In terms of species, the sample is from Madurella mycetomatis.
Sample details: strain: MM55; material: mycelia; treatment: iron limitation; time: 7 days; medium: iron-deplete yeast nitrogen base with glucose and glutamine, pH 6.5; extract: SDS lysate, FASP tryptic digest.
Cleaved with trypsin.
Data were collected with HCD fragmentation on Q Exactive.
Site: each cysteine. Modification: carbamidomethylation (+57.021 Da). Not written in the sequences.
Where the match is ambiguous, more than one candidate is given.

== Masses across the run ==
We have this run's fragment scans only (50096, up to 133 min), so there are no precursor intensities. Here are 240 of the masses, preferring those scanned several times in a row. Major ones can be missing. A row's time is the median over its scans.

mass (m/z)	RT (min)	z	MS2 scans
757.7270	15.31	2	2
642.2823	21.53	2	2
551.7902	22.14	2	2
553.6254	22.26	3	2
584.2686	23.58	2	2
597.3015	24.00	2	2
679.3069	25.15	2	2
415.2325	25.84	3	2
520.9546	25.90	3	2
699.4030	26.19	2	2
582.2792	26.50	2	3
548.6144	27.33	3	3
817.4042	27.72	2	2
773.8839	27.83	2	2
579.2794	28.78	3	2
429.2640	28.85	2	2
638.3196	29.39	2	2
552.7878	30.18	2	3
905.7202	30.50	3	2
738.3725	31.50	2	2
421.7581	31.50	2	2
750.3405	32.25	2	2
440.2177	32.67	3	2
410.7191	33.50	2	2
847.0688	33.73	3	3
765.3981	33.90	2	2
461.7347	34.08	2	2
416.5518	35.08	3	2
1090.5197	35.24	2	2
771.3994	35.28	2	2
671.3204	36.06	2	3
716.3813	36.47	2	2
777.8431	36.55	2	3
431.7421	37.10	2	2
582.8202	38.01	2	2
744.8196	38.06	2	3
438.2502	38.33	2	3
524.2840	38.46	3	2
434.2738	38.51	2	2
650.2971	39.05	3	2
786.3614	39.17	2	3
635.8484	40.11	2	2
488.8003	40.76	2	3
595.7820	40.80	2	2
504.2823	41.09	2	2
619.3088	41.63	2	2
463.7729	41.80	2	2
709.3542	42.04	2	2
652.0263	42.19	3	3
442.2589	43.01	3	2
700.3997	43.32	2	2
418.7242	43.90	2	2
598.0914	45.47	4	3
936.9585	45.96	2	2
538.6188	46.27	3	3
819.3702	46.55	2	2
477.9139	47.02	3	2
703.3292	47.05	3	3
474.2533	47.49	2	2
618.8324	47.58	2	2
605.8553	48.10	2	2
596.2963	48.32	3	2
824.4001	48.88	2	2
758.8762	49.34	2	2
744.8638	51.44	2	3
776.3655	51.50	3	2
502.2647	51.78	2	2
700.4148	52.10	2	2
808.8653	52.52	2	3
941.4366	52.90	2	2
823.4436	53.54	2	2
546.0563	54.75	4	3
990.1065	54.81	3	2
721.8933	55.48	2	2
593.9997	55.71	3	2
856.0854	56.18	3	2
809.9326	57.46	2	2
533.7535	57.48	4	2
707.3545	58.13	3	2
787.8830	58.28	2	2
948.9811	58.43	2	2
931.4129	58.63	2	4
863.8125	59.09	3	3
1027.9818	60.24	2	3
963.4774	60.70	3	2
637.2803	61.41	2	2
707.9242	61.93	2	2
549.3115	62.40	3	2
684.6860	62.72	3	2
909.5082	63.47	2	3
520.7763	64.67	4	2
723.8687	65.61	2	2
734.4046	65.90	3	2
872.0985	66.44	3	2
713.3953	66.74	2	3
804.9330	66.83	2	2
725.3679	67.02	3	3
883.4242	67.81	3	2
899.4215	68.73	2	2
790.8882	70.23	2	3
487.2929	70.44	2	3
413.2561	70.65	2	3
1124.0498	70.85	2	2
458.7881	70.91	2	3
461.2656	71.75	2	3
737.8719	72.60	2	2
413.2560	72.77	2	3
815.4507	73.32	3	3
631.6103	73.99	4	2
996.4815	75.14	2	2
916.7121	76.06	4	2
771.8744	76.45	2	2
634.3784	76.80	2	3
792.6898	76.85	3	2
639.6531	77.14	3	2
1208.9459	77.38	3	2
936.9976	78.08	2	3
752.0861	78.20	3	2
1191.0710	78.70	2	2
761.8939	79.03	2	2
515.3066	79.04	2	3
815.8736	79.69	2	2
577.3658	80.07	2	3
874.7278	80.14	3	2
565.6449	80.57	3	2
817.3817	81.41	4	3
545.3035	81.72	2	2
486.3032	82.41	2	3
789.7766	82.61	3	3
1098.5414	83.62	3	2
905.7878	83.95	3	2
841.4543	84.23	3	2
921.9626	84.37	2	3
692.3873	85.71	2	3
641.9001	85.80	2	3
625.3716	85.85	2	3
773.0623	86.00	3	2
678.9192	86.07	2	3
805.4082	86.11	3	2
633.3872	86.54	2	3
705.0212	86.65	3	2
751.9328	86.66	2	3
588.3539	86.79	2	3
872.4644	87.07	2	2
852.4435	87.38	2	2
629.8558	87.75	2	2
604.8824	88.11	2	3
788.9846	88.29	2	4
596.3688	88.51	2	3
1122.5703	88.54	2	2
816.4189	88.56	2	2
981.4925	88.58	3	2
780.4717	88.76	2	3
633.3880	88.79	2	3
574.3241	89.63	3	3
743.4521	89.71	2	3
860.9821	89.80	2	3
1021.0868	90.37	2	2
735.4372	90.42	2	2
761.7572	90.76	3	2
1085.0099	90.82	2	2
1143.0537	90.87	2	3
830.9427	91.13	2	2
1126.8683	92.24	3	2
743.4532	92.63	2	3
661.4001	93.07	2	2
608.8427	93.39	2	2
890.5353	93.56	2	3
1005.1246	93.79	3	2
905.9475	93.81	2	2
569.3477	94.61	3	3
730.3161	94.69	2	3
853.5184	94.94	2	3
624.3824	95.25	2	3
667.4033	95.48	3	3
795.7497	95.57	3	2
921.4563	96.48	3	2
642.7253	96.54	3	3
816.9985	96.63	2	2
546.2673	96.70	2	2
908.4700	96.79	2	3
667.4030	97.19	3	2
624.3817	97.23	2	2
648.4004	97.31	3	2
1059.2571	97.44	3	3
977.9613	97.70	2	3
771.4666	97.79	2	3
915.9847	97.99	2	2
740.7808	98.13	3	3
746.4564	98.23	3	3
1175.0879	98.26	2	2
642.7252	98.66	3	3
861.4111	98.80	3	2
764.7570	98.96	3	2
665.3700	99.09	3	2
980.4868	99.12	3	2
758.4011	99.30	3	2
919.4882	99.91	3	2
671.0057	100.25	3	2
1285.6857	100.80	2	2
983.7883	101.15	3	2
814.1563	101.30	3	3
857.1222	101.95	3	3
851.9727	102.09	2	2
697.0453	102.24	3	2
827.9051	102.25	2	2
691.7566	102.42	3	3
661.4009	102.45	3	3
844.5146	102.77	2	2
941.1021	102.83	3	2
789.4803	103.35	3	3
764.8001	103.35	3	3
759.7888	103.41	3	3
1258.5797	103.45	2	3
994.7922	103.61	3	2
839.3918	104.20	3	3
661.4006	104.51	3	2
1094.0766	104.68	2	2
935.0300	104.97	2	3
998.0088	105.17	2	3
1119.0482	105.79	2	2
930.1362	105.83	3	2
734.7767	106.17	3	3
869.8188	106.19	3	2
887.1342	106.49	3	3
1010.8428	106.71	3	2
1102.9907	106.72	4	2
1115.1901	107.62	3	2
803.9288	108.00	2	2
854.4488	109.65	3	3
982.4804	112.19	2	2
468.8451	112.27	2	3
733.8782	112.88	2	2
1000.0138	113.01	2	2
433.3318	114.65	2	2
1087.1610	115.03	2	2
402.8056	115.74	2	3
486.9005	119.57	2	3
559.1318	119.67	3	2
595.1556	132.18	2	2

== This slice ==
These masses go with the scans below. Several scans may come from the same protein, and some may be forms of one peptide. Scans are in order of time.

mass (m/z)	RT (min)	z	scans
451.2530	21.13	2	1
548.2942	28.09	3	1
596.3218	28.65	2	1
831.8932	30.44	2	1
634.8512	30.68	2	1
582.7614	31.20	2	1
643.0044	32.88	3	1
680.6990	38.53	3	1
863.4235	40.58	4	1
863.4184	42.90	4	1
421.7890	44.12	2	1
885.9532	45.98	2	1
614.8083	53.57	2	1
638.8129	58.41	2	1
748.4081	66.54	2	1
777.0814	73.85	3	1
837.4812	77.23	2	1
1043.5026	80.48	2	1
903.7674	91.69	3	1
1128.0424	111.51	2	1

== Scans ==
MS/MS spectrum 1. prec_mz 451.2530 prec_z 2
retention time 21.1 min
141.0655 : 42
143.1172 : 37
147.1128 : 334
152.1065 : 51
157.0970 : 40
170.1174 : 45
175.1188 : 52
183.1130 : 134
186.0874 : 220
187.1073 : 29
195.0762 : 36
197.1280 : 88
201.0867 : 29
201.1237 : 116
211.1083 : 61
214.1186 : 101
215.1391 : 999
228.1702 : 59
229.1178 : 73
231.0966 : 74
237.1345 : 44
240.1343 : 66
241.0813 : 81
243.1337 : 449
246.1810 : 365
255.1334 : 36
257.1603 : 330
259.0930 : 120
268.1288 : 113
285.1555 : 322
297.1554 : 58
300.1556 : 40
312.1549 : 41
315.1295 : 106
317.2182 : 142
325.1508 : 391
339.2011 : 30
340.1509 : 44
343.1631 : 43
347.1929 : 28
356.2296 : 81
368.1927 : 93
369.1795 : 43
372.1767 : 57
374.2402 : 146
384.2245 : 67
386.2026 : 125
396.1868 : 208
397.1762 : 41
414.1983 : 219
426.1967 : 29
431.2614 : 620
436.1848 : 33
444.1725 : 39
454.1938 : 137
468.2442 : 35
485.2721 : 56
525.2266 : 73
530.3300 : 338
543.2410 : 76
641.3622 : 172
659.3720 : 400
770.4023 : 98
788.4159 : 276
Ranked matches: {"LEEVGGAVK": 0.99}
From: Protein ecm33 (MMYC01_201119, A0A175WE26)
What each peak is:
- y1, 147.11
- internal VG, 157.10
- internal GGA, 186.09
- internal EV-CO, 201.12
- internal EV-H2O, 211.11
- internal VGG, 214.12
- a2, 215.14
- y2-H2O, 228.17
- internal EV, 229.12
- internal EE-CO, 231.10
- internal EE-H2O, 241.08
- b2, 243.13
- y2, 246.18
- internal EE, 259.09
- internal VGGA, 285.16
- y3, 317.22
- internal EVGG, 343.16
- y4-H2O, 356.23
- b3, 372.18
- y4, 374.24
- y5, 431.26
- y6, 530.33
- y7-H2O, 641.36
- y7, 659.37
- y8-H2O, 770.40
- y8, 788.42

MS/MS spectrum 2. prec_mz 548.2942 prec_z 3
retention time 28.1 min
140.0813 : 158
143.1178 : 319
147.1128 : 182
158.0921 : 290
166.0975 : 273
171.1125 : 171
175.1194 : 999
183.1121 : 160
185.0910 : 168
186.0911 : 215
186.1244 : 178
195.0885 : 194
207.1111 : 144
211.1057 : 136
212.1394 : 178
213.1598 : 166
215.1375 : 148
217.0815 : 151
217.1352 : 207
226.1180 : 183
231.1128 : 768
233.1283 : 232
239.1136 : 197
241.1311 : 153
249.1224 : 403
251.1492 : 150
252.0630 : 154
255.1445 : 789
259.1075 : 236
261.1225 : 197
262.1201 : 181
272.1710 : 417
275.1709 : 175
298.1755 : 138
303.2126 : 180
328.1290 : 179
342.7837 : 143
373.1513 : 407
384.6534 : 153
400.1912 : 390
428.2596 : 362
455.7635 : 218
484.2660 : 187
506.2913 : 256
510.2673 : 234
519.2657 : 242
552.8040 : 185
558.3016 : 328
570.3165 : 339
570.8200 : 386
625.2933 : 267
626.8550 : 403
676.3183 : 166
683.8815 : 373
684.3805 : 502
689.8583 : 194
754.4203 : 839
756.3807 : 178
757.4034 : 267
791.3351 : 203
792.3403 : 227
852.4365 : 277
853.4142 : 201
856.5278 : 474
Ranked matches: {"EFNLQTRPVTNAPR": 0.99}
From: glycerol-3-phosphate dehydrogenase (MMYC01_208969, A0A175VVD5)
What each peak is:
- y1-NH3, 158.09
- y1, 175.12
- a2, 249.12
- y2-NH3, 255.14
- b2-H2O, 259.11
- y2, 272.17
- internal PVT, 298.18
- b3-H2O, 373.15
- y8^2+, 455.76
- y9^2+, 506.29
- y5, 558.30
- y10^2+, 570.32
- y10^2+ isotope, 570.82
- y11^2+, 626.86
- y12^2+, 683.88
- y12^2+ isotope, 684.38
- y7, 754.42
- y13^2+, 757.40

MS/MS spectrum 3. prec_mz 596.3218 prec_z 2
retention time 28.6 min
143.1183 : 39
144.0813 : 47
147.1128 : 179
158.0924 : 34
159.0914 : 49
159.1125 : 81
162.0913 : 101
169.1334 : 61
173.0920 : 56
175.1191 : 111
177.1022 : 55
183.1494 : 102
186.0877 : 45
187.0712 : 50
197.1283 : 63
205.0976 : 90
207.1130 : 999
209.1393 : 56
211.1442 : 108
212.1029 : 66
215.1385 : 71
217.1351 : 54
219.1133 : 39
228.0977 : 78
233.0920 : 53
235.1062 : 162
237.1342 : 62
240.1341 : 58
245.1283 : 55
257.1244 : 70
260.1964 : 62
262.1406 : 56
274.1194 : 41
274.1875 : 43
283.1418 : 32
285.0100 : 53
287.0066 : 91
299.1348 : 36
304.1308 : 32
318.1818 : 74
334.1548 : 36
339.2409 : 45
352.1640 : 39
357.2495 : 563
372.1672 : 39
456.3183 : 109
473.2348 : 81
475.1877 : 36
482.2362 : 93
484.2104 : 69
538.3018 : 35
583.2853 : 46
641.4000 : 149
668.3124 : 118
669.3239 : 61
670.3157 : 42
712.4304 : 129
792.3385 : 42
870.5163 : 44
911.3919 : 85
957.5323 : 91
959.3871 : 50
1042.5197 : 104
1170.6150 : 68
Ranked matches: {"SFSGTAGQVPLK": 0.99}
From: Protein OPI10 (MMYC01_205239, A0A175W121)
What each peak is:
- y1, 147.11
- internal GQ-CO, 158.09
- internal VP-CO, 169.13
- internal TA, 173.09
- internal PL-CO, 183.15
- internal GQ, 186.09
- internal VP, 197.13
- a2, 207.11
- internal PL, 211.14
- b2, 235.11
- internal AGQ, 257.12
- y2, 260.20
- b3-H2O, 304.13
- y3-H2O, 339.24
- y3, 357.25
- y4, 456.32
- y6, 641.40
- y7, 712.43
- y9, 870.52
- y10, 957.53

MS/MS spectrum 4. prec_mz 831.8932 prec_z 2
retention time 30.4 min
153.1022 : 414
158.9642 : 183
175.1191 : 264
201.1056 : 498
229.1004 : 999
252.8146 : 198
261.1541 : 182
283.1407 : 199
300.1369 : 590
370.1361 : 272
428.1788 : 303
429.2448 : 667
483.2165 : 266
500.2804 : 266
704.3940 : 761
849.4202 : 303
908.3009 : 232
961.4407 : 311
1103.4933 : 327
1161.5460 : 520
Ranked matches: {"TTPMAPSQDFSAPANK": 0.90}
From: Collagen alpha-5(VI) chain (MMYC01_201214, A0A175WHL4)
What each peak is:
- y2, 261.15
- internal PAN, 283.14
- internal PMA, 300.14
- internal PSQD, 428.18
- y4, 429.24
- y5, 500.28
- y11, 1161.55

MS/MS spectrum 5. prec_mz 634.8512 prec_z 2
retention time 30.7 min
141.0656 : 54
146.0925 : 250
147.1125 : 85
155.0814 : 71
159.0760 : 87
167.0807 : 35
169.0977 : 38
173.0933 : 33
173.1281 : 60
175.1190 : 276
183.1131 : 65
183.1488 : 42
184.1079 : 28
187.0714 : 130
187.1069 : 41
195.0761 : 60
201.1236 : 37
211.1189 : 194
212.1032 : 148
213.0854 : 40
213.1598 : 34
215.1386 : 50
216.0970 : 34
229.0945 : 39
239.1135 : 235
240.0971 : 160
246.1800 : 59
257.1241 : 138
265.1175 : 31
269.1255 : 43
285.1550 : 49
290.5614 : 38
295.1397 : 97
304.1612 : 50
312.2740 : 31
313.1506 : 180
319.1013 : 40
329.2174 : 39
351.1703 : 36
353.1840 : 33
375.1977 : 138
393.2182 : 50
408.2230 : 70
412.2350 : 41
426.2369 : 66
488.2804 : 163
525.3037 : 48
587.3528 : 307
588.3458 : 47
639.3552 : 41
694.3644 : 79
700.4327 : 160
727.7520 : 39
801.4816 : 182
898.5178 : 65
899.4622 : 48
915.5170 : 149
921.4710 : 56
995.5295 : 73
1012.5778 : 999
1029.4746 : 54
Ranked matches: {"QQPNTLVLAER": 0.99}
From: Protein OPI10 (MMYC01_205239, A0A175W121)
What each peak is:
- y1, 175.12
- internal PN-CO, 184.11
- internal PN, 212.10
- internal LV, 213.16
- internal TL, 215.14
- internal NT, 216.10
- b2-H2O, 239.11
- b2-NH3, 240.10
- b2, 257.12
- internal PNT-H2O, 295.14
- y2, 304.16
- internal PNT, 313.15
- y3, 375.20
- internal PNTL, 426.24
- y4, 488.28
- internal PNTLV, 525.30
- y5, 587.35
- y6, 700.43
- y7, 801.48
- y8, 915.52
- y9, 1012.58

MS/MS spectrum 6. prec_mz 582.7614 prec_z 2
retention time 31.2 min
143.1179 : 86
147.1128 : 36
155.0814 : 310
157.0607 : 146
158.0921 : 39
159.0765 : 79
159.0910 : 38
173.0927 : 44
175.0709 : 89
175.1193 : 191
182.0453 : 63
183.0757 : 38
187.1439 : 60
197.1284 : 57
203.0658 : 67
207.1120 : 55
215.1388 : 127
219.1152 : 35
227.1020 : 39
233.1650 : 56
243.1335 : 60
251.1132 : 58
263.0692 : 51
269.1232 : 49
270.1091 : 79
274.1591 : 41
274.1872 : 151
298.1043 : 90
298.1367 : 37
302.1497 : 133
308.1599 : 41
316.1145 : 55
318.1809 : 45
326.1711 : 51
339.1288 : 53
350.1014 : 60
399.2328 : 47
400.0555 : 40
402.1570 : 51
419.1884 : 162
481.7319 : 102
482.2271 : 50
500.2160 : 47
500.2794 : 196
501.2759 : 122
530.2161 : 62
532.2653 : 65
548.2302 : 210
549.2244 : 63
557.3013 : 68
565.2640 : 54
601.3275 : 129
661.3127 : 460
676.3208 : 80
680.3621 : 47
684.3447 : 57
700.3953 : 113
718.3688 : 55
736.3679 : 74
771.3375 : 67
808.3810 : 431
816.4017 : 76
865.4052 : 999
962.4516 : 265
Ranked matches: {"SDPGFLERDE": 0.99}
From: Protein OPI10 (MMYC01_205239, A0A175W121)
What each peak is:
- internal PG, 155.08
- a2, 175.07
- b2, 203.07
- internal LE-CO, 215.14
- internal LE, 243.13
- internal DPG, 270.11
- internal PGF, 302.15
- internal GFL, 318.18
- b4-H2O, 339.13
- internal LER, 399.23
- y3-NH3, 402.16
- y3, 419.19
- y8^2+, 481.73
- y4-H2O, 530.22
- y4, 548.23
- y5, 661.31
- y6, 808.38
- y7, 865.41
- y8, 962.45

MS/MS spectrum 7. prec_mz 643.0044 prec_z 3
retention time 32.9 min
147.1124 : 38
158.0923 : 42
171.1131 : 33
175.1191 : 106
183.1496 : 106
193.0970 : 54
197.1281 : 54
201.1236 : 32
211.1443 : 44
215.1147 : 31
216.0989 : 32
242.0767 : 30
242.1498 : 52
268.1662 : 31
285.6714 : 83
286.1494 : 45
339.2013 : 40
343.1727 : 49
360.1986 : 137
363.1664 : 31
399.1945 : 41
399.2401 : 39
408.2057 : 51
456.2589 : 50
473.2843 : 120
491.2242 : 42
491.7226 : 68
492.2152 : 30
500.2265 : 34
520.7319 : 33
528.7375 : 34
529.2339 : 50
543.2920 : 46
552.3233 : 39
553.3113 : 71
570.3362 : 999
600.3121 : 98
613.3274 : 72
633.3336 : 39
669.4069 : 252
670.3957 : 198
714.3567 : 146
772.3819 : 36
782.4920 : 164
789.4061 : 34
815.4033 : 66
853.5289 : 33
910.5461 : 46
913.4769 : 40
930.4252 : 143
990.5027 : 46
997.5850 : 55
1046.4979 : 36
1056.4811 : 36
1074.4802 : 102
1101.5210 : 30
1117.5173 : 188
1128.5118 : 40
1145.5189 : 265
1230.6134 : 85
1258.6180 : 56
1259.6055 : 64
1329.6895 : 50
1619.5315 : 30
Ranked matches: {"REIGSGNTDSGALVPLGAGR": 0.99}
From: Protein OPI10 (MMYC01_205239, A0A175W121)
What each peak is:
- y1-NH3, 158.09
- internal IG, 171.11
- y1, 175.12
- internal PL-CO, 183.15
- internal VP, 197.13
- internal PL, 211.14
- y2-NH3, 215.11
- internal NT, 216.10
- internal GAL, 242.15
- internal PLG, 268.17
- y6^2+, 285.67
- b2, 286.15
- internal PLGA, 339.20
- y4-NH3, 343.17
- y4, 360.20
- b8-H2O^2+, 399.19
- b3, 399.24
- b8^2+, 408.21
- b4, 456.26
- y5, 473.28
- b10-H2O^2+, 500.23
- b11-H2O^2+, 528.74
- b11-NH3^2+, 529.23
- b5, 543.29
- y6-NH3, 553.31
- y6, 570.34
- b6, 600.31
- y7, 669.41
- b7, 714.36
- y8, 782.49
- b8, 815.40
- y9, 853.53
- y10, 910.55
- b9, 930.43
- y11, 997.59
- b11-H2O, 1056.48
- b11, 1074.48
- b12-NH3, 1128.51
- b12, 1145.52
- a13, 1230.61
- b13, 1258.62

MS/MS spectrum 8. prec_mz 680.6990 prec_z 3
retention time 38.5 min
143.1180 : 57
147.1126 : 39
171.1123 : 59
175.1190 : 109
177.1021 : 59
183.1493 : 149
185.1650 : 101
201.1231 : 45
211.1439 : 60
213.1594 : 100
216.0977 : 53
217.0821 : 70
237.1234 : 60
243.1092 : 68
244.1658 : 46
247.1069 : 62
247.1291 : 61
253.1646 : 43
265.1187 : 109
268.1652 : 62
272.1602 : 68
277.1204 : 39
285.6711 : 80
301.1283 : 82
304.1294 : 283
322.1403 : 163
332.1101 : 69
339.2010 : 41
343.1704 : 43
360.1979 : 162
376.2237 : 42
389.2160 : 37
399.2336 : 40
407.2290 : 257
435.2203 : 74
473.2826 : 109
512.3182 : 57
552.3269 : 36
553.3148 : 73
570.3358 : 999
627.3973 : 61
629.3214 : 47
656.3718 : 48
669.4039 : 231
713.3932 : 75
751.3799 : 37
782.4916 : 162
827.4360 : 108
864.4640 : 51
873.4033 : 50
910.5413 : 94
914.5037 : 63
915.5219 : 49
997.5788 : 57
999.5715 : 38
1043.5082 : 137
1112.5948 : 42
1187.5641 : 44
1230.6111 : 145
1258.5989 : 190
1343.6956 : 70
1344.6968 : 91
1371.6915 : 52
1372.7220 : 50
Compared with scan 7, this peptide measures about 113.08 Da heavier. Recurring here: scan 7's y4, y5, y6, y6^2+, y7, y8, y10 and y11. Moved by the same mass: scan 7's b2 to 399.23 (b3 here), b3 to 512.32 (b4 here), b5 to 656.37 (b6 here), b6 to 713.39 (b7 here), b7 to 827.44 (b8 here).
Ranked matches: {"IREIGSGNTDSGALVPLGAGR": 0.99}
From: Protein OPI10 (MMYC01_205239, A0A175W121)
What each peak is:
- internal IG-CO, 143.12
- internal IG, 171.11
- y1, 175.12
- internal PL-CO, 183.15
- internal LV-CO, 185.17
- internal PL, 211.14
- internal LV, 213.16
- internal NT, 216.10
- internal TD, 217.08
- b2-NH3, 253.16
- internal PLG, 268.17
- y6^2+, 285.67
- internal PLGA, 339.20
- y4-NH3, 343.17
- y4, 360.20
- b3, 399.23
- y5, 473.28
- b4, 512.32
- y6, 570.34
- b6, 656.37
- y7, 669.40
- b7, 713.39
- y8, 782.49
- b8, 827.44
- y10, 910.54
- y11, 997.58
- b10, 1043.51
- y12, 1112.59
- b12, 1187.56
- a13, 1230.61
- b13, 1258.60
- a14, 1343.70
- a14 isotope, 1344.70
- b14, 1371.69

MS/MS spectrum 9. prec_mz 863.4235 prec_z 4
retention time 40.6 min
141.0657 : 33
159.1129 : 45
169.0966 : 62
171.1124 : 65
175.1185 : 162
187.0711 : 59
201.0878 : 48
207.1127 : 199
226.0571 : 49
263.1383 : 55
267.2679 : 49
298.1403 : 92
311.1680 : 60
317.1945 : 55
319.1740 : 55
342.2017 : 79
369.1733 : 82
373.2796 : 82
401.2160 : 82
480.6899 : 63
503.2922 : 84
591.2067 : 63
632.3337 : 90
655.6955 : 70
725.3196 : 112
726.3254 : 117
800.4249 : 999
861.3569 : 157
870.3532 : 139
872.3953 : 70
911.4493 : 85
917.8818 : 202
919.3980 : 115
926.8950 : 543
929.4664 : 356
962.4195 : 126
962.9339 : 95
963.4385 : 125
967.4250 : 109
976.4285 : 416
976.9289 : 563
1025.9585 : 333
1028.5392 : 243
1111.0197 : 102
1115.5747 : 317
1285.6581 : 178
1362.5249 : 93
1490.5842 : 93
Ranked matches: {"LGGTSATSHDGSAHNGGGSSNVVIGISVEPAESVAAR picked at isotope +2": 0.90}
From: Protein OPI10 (MMYC01_205239, A0A175W121)
What each peak is:
- internal PA, 169.10
- b2, 171.11
- y1, 175.12
- internal AE, 201.09
- internal EPA, 298.14
- b4-H2O, 311.17
- y3, 317.19
- y5, 503.29
- y6, 632.33
- y8, 800.42
- b20-NH3^2+, 861.36
- y9-H2O, 911.45
- b21-H2O^2+, 917.88
- b21^2+, 926.90
- y9, 929.47
- b22-H2O^2+, 967.43
- b22^2+, 976.43
- b22^2+ isotope, 976.93
- b23^2+, 1025.96
- y10, 1028.54
- b25^2+, 1111.02
- y11, 1115.57
- y13, 1285.66

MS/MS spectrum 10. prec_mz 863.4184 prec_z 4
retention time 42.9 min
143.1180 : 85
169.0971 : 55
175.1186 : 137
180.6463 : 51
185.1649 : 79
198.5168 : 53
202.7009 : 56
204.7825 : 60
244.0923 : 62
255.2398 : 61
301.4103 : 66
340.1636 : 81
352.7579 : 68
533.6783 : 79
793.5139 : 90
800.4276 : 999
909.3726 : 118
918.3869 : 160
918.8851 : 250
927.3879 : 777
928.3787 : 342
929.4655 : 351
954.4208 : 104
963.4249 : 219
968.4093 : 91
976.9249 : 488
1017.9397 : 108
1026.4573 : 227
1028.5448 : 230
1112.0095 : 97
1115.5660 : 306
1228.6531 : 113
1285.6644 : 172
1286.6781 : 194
Ranked matches: {"LGGTSATSHDGSAHN[+0.9840]GGGSSNVVIGISVEPAESVAAR picked at isotope +1": 0.75, "LGGTSATSHDGSAHNGGGSSN[+0.9840]VVIGISVEPAESVAAR picked at isotope +1": 0.15}
From: Protein OPI10 (MMYC01_205239, A0A175W121)
What each peak is for the first candidate:
- a2, 143.12
- internal PA, 169.10
- y1, 175.12
- y8, 800.43
- b21-H2O^2+, 918.39
- b21-NH3^2+, 918.89
- b21^2+, 927.39
- y9, 929.47
- b22-NH3^2+, 968.41
- b22^2+, 976.92
- b23-NH3^2+, 1017.94
- b23^2+, 1026.46
- y10, 1028.54
- y11, 1115.57
- y12, 1228.65
- y13, 1285.66
- y13 isotope, 1286.68

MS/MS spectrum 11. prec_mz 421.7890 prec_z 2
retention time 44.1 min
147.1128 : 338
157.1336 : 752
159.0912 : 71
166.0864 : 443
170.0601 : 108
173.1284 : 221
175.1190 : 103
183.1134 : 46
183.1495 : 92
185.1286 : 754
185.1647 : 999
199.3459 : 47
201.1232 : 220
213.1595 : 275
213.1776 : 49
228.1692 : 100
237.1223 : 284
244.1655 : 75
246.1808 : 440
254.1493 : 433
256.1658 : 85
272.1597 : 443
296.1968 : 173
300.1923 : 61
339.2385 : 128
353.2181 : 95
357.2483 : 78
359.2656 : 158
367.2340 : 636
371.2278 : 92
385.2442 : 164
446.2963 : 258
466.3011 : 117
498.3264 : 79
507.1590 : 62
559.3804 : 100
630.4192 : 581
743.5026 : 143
Ranked matches: unknown

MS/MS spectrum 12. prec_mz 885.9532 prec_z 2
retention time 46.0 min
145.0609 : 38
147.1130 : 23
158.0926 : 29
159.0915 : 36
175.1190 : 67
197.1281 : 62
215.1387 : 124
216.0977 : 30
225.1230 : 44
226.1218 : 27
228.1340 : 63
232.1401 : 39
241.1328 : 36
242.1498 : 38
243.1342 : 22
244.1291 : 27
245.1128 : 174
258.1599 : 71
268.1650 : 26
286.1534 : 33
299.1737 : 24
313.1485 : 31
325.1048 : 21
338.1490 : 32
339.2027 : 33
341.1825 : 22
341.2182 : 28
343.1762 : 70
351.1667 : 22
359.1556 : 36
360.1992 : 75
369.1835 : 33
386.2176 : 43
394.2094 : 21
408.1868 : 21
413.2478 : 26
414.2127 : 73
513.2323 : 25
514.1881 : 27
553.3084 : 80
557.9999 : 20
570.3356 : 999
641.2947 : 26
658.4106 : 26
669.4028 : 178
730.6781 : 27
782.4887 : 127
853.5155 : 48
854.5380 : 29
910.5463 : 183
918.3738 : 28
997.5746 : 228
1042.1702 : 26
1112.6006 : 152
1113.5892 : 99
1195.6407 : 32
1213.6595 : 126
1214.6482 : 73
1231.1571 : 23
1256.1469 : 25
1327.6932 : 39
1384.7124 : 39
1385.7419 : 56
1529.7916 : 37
Against scan 7, the neutral mass is about 156.10 Da lighter. The peaks in common include that scan's y1, y4, y6, y7, y8, y9, y10 and y11. Moved by the same mass: that scan's b3 to 243.13 (b2 here), b11 to 918.37 (b10 here).
Ranked matches: {"EIGSGNTDSGALVPLGAGR": 0.99}
From: Protein OPI10 (MMYC01_205239, A0A175W121)
What each peak is:
- internal GS, 145.06
- y1-NH3, 158.09
- y1, 175.12
- internal VP, 197.13
- a2, 215.14
- internal NT, 216.10
- b2-H2O, 225.12
- y2, 232.14
- internal GAL, 242.15
- b2, 243.13
- internal PLG, 268.17
- y3-NH3, 286.15
- internal LGAG, 299.17
- internal PLGA, 339.20
- internal GALV, 341.22
- y4-NH3, 343.18
- y4, 360.20
- y6-NH3, 553.31
- y6, 570.34
- b7-H2O, 641.29
- y7, 669.40
- y8, 782.49
- y9, 853.52
- y10, 910.55
- b10, 918.37
- y11, 997.57
- y12, 1112.60
- y13-H2O, 1195.64
- y13, 1213.66
- y14, 1327.69
- y15, 1384.71

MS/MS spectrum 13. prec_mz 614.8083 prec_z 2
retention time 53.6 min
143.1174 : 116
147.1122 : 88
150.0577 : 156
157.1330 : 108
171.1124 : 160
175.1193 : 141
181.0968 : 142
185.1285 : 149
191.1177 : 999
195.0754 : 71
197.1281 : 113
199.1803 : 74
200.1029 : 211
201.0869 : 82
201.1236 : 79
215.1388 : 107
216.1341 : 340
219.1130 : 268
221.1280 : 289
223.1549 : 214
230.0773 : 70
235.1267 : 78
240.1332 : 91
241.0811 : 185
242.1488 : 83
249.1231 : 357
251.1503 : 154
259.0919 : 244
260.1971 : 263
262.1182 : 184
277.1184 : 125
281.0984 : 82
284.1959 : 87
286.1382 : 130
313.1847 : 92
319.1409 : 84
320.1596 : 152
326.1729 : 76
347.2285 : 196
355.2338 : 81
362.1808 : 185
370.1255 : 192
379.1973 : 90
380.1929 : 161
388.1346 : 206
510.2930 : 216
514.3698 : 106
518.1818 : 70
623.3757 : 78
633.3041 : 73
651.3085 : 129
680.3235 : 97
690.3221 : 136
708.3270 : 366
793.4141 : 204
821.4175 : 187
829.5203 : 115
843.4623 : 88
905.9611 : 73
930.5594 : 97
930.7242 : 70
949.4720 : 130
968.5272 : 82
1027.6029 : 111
Ranked matches: {"AFEEEIYSKL": 0.85, "something unlisted": 0.15}
From: Acyltransferase LovD (MMYC01_207933, A0A175W3C0)
What each peak is:
- a2, 191.12
- b2, 219.11
- y2, 260.20
- a3, 320.16
- y3, 347.23
- internal EEE-H2O, 370.13
- internal YSK, 379.20
- internal EEE, 388.13
- y4, 510.29
- y5, 623.38

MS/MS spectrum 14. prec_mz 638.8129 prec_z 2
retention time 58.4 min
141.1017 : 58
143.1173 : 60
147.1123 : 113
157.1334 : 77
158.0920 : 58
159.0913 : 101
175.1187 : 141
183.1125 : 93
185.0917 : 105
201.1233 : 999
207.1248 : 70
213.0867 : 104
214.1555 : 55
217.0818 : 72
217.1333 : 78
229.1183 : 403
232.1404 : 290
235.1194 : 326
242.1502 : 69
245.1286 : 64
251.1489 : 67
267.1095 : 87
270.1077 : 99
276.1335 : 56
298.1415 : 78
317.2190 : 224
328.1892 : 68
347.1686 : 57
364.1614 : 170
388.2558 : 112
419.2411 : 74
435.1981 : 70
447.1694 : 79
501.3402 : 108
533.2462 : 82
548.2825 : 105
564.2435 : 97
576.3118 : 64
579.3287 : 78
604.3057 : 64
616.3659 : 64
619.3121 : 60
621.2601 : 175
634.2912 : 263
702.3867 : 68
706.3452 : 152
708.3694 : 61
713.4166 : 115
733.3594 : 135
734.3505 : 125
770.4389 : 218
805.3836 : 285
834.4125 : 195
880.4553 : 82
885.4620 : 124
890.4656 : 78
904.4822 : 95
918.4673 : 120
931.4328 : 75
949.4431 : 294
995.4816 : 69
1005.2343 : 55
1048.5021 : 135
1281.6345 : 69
Ranked matches: {"DLVDTVTWDGR": 0.99}
From: Collagen alpha-5(VI) chain (MMYC01_201214, A0A175WHL4)
What each peak is:
- y1-NH3, 158.09
- Imm-W, 159.09
- y1, 175.12
- a2, 201.12
- b2, 229.12
- y2, 232.14
- b3, 328.19
- y3, 347.17
- y4, 533.25
- y5, 634.29
- y6, 733.36
- y7, 834.41
- y8-H2O, 931.43
- y8, 949.44
- y9, 1048.50
Likely also present: QLLHEVVIQEDLDPFQASKDTAEEFKR, 5+, precursor 637.93. Ions: b2 242.15, y4 579.33, y5 708.37, y7 880.46, y8 995.48, y11 1281.63

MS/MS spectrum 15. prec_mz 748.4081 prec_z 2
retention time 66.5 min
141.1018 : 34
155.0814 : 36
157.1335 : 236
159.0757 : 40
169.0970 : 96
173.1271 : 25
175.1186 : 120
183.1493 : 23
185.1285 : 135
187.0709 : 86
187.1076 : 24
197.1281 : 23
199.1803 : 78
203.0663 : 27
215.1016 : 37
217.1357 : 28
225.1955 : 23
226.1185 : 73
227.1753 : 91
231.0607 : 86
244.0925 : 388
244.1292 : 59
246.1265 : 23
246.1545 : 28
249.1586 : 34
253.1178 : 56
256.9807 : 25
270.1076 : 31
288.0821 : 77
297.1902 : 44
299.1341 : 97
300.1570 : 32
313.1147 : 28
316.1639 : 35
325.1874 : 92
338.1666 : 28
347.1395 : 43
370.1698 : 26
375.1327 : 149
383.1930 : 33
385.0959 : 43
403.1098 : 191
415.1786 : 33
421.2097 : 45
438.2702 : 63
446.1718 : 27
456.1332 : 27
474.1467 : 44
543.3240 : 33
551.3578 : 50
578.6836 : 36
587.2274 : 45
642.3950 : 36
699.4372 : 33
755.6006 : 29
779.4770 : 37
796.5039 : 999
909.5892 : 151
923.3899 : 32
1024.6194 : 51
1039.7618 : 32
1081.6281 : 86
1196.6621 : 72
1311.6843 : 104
Ranked matches: {"AIDDGDIPGAVLLAR": 0.99}
From: Acyltransferase LovD (MMYC01_207933, A0A175W3C0)
What each peak is:
- internal PG, 155.08
- a2, 157.13
- y1, 175.12
- b2, 185.13
- internal LL-CO, 199.18
- internal DD-CO, 203.07
- internal PGA, 226.12
- internal LL, 227.18
- internal DD, 231.06
- y2, 246.15
- internal DDG, 288.08
- b3, 300.16
- internal PGAV, 325.19
- internal GDIP, 383.19
- internal DDGD, 403.11
- b4, 415.18
- internal PGAVL, 438.27
- internal PGAVLL, 551.36
- b6, 587.23
- y8-NH3, 779.48
- y8, 796.50
- y9, 909.59
- y10, 1024.62
- y11, 1081.63
- y12, 1196.66
- y13, 1311.68

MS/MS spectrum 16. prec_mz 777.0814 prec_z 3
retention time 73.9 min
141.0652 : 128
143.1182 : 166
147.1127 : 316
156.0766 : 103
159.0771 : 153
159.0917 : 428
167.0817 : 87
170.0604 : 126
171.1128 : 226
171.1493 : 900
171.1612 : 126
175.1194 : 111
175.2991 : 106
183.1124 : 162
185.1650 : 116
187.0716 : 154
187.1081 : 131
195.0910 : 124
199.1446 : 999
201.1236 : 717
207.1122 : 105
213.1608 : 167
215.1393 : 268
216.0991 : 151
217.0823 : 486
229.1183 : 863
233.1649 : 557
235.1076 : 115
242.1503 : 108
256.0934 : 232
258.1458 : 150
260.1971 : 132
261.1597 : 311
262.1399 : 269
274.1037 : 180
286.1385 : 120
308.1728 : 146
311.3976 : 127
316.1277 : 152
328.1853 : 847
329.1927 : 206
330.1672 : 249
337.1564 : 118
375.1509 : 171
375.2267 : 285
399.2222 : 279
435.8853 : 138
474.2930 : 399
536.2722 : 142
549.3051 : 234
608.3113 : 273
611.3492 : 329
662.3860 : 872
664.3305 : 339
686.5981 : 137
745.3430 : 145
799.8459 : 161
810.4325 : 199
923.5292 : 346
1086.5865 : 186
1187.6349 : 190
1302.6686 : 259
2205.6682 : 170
Ranked matches: {"VVEVLTGTDLDTYLQAHVLDK": 0.99}
From: Acyltransferase LovD (MMYC01_207933, A0A175W3C0)
What each peak is:
- y1, 147.11
- a2, 171.15
- b2, 199.14
- internal GTD-H2O, 256.09
- y2, 262.14
- internal GTD, 274.10
- internal AHV, 308.17
- b3, 328.19
- internal TDL, 330.17
- internal TGTD, 375.15
- y3, 375.23
- y4, 474.29
- y5, 611.35
- y7, 810.43
- y8, 923.53
- y9, 1086.59
- y10, 1187.63
- y11, 1302.67

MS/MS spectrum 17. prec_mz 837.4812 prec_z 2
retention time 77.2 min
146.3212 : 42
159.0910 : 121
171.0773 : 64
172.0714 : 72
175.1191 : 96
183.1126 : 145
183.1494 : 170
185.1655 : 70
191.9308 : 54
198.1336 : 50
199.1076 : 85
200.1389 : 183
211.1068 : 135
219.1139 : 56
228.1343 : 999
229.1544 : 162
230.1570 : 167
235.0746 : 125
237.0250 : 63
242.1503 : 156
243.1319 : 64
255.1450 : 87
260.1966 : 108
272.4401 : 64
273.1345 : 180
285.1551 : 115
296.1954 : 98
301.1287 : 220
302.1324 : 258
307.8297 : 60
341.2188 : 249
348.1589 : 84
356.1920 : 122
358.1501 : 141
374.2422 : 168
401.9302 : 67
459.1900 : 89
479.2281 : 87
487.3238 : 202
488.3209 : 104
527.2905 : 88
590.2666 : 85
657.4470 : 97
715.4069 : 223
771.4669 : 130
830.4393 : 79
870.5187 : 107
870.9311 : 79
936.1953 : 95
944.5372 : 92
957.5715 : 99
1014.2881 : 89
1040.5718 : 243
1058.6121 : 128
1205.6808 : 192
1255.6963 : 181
Ranked matches: {"LNLQFTSVNGILNIK": 0.99}
From: Protein ecm33 (MMYC01_201119, A0A175WE26)
What each peak is:
- a2, 200.14
- b2-NH3, 211.11
- b2, 228.13
- y2, 260.20
- internal NGI, 285.16
- b3, 341.22
- internal NLQ, 356.19
- y3, 374.24
- y4, 487.32
- y13-NH3^2+, 715.41
- y7, 771.47
- y9, 957.57
- y10, 1058.61
- y11, 1205.68

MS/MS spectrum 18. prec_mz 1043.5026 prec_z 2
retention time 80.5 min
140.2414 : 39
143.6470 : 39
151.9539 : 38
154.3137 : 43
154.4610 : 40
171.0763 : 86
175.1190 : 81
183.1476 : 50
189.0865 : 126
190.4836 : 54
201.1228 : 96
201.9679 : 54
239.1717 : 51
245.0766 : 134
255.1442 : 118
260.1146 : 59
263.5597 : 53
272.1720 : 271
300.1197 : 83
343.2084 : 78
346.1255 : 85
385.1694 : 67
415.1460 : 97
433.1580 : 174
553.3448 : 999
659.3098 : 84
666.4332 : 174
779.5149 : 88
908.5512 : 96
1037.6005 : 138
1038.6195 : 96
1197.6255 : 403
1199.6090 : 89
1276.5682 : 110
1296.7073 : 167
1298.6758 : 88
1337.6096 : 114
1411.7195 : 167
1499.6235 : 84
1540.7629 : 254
Ranked matches: {"STEDIEDVCEELLPLAPR": 0.99}
From: Protein ecm33 (MMYC01_201119, A0A175WE26)
What each peak is:
- b2-H2O, 171.08
- y1, 175.12
- b2, 189.09
- internal ED, 245.08
- y2-NH3, 255.14
- y2, 272.17
- b3-H2O, 300.12
- y3, 343.21
- internal TED, 346.13
- b4-H2O, 415.15
- b4, 433.16
- y5, 553.34
- y6, 666.43
- y7, 779.51
- y8, 908.55
- y9, 1037.60
- y10, 1197.63
- y11, 1296.71
- y12, 1411.72
- y13, 1540.76

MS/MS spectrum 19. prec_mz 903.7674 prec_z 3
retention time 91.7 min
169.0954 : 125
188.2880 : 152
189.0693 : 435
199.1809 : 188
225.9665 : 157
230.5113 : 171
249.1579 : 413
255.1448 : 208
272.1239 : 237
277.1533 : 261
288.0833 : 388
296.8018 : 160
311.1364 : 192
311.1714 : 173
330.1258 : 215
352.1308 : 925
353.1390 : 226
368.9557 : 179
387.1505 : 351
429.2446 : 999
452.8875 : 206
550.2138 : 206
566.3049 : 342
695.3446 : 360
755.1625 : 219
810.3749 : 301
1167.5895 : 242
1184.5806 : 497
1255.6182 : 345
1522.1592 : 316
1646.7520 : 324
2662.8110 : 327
Ranked matches: {"GMYIIVDDGVYDIANFLDEHPGGAK": 0.90}
From: Cytochrome b5 (MMYC01_202968, A0A175WDP0)
What each peak is:
- b2, 189.07
- internal YI-CO, 249.16
- internal DGV, 272.12
- internal YI, 277.15
- internal DDG, 288.08
- b3, 352.13
- internal VDDG, 387.15
- y5, 429.24
- y6, 566.30
- y7, 695.34
- y8, 810.37
- y11, 1184.58
- y12, 1255.62
- y15, 1646.75

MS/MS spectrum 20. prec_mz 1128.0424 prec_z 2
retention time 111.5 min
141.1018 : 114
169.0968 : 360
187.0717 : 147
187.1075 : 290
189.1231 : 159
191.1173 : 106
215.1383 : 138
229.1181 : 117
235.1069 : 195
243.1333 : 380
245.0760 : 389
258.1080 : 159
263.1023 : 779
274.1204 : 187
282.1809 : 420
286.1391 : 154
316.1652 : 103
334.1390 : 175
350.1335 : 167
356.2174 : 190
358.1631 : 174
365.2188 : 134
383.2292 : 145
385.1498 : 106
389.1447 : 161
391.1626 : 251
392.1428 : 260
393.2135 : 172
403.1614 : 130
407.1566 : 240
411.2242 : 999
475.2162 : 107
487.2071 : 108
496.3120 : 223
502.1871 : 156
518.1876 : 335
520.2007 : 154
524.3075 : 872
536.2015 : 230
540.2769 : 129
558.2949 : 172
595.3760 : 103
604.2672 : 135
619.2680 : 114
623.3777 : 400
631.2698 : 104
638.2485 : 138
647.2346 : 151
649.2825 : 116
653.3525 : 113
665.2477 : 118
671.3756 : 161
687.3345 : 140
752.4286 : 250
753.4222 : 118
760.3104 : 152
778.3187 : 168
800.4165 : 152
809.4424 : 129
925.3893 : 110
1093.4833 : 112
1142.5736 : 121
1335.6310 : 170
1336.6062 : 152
Ranked matches: {"GSFDEIEFPALELVEGAFDVA": 0.90}
From: Protein ecm33 (MMYC01_201119, A0A175WE26)
What each peak is:
- y2, 189.12
- b3-H2O, 274.12
- y3-H2O, 286.14
- b4-H2O, 389.14
- b4, 407.16
- b5-H2O, 518.19
- b5, 536.20
- b6-H2O, 631.27
- b6, 649.28
- b7-H2O, 760.31
- b7, 778.32
- b8, 925.39
- b10, 1093.48
- b12, 1335.63

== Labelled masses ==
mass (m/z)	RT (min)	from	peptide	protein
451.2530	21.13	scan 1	LEEVGGAVK	Protein ecm33 (A0A175WE26)
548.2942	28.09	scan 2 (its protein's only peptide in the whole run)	EFNLQTRPVTNAPR	glycerol-3-phosphate dehydrogenase (A0A175VVD5) (rests on one peptide)
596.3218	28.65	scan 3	SFSGTAGQVPLK	Protein OPI10 (A0A175W121)
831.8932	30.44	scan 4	TTPMAPSQDFSAPANK	Collagen alpha-5(VI) chain (A0A175WHL4)
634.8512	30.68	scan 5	QQPNTLVLAER	Protein OPI10 (A0A175W121)
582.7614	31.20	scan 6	SDPGFLERDE	Protein OPI10 (A0A175W121)
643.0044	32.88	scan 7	REIGSGNTDSGALVPLGAGR	Protein OPI10 (A0A175W121)
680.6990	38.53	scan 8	IREIGSGNTDSGALVPLGAGR	Protein OPI10 (A0A175W121)
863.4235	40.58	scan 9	LGGTSATSHDGSAHNGGGSSNVVIGISVEPAESVAAR picked at isotope +2	Protein OPI10 (A0A175W121)
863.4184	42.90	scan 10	LGGTSATSHDGSAHN[+0.9840]GGGSSNVVIGISVEPAESVAAR picked at isotope +1 (uncertain)	Protein OPI10 (A0A175W121)
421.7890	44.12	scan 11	unknown	-
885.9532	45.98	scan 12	EIGSGNTDSGALVPLGAGR	Protein OPI10 (A0A175W121)
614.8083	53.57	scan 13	AFEEEIYSKL	Acyltransferase LovD (A0A175W3C0)
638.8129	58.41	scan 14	DLVDTVTWDGR	Collagen alpha-5(VI) chain (A0A175WHL4)
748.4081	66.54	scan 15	AIDDGDIPGAVLLAR	Acyltransferase LovD (A0A175W3C0)
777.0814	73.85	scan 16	VVEVLTGTDLDTYLQAHVLDK	Acyltransferase LovD (A0A175W3C0)
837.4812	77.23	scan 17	LNLQFTSVNGILNIK	Protein ecm33 (A0A175WE26)
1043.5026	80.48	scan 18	STEDIEDVCEELLPLAPR	Protein ecm33 (A0A175WE26)
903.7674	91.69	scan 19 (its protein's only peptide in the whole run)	GMYIIVDDGVYDIANFLDEHPGGAK	Cytochrome b5 (A0A175WDP0) (rests on one peptide)
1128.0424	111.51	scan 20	GSFDEIEFPALELVEGAFDVA	Protein ecm33 (A0A175WE26)

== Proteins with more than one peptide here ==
- Scans 1, 17, 18 and 20: 4 peptides of Protein ecm33 (MMYC01_201119, A0A175WE26). These scans cover residues 170-184, 286-294 and 297-335 of its 400 residues.
- Scans 3, 5, 6, 7, 8, 9, 10 and 12: 7 peptides of Protein OPI10 (MMYC01_205239, A0A175W121). These scans cover residues 39-107, 118-129 and 144-153 of its 153 residues.
- Scans 4 and 14: 2 peptides of Collagen alpha-5(VI) chain (MMYC01_201214, A0A175WHL4). These scans cover residues 41-56 and 293-303 of its 348 residues.
- Scans 13, 15 and 16: 3 peptides of Acyltransferase LovD (MMYC01_207933, A0A175W3C0). These scans cover residues 12-26, 186-206 and 392-401 of its 401 residues.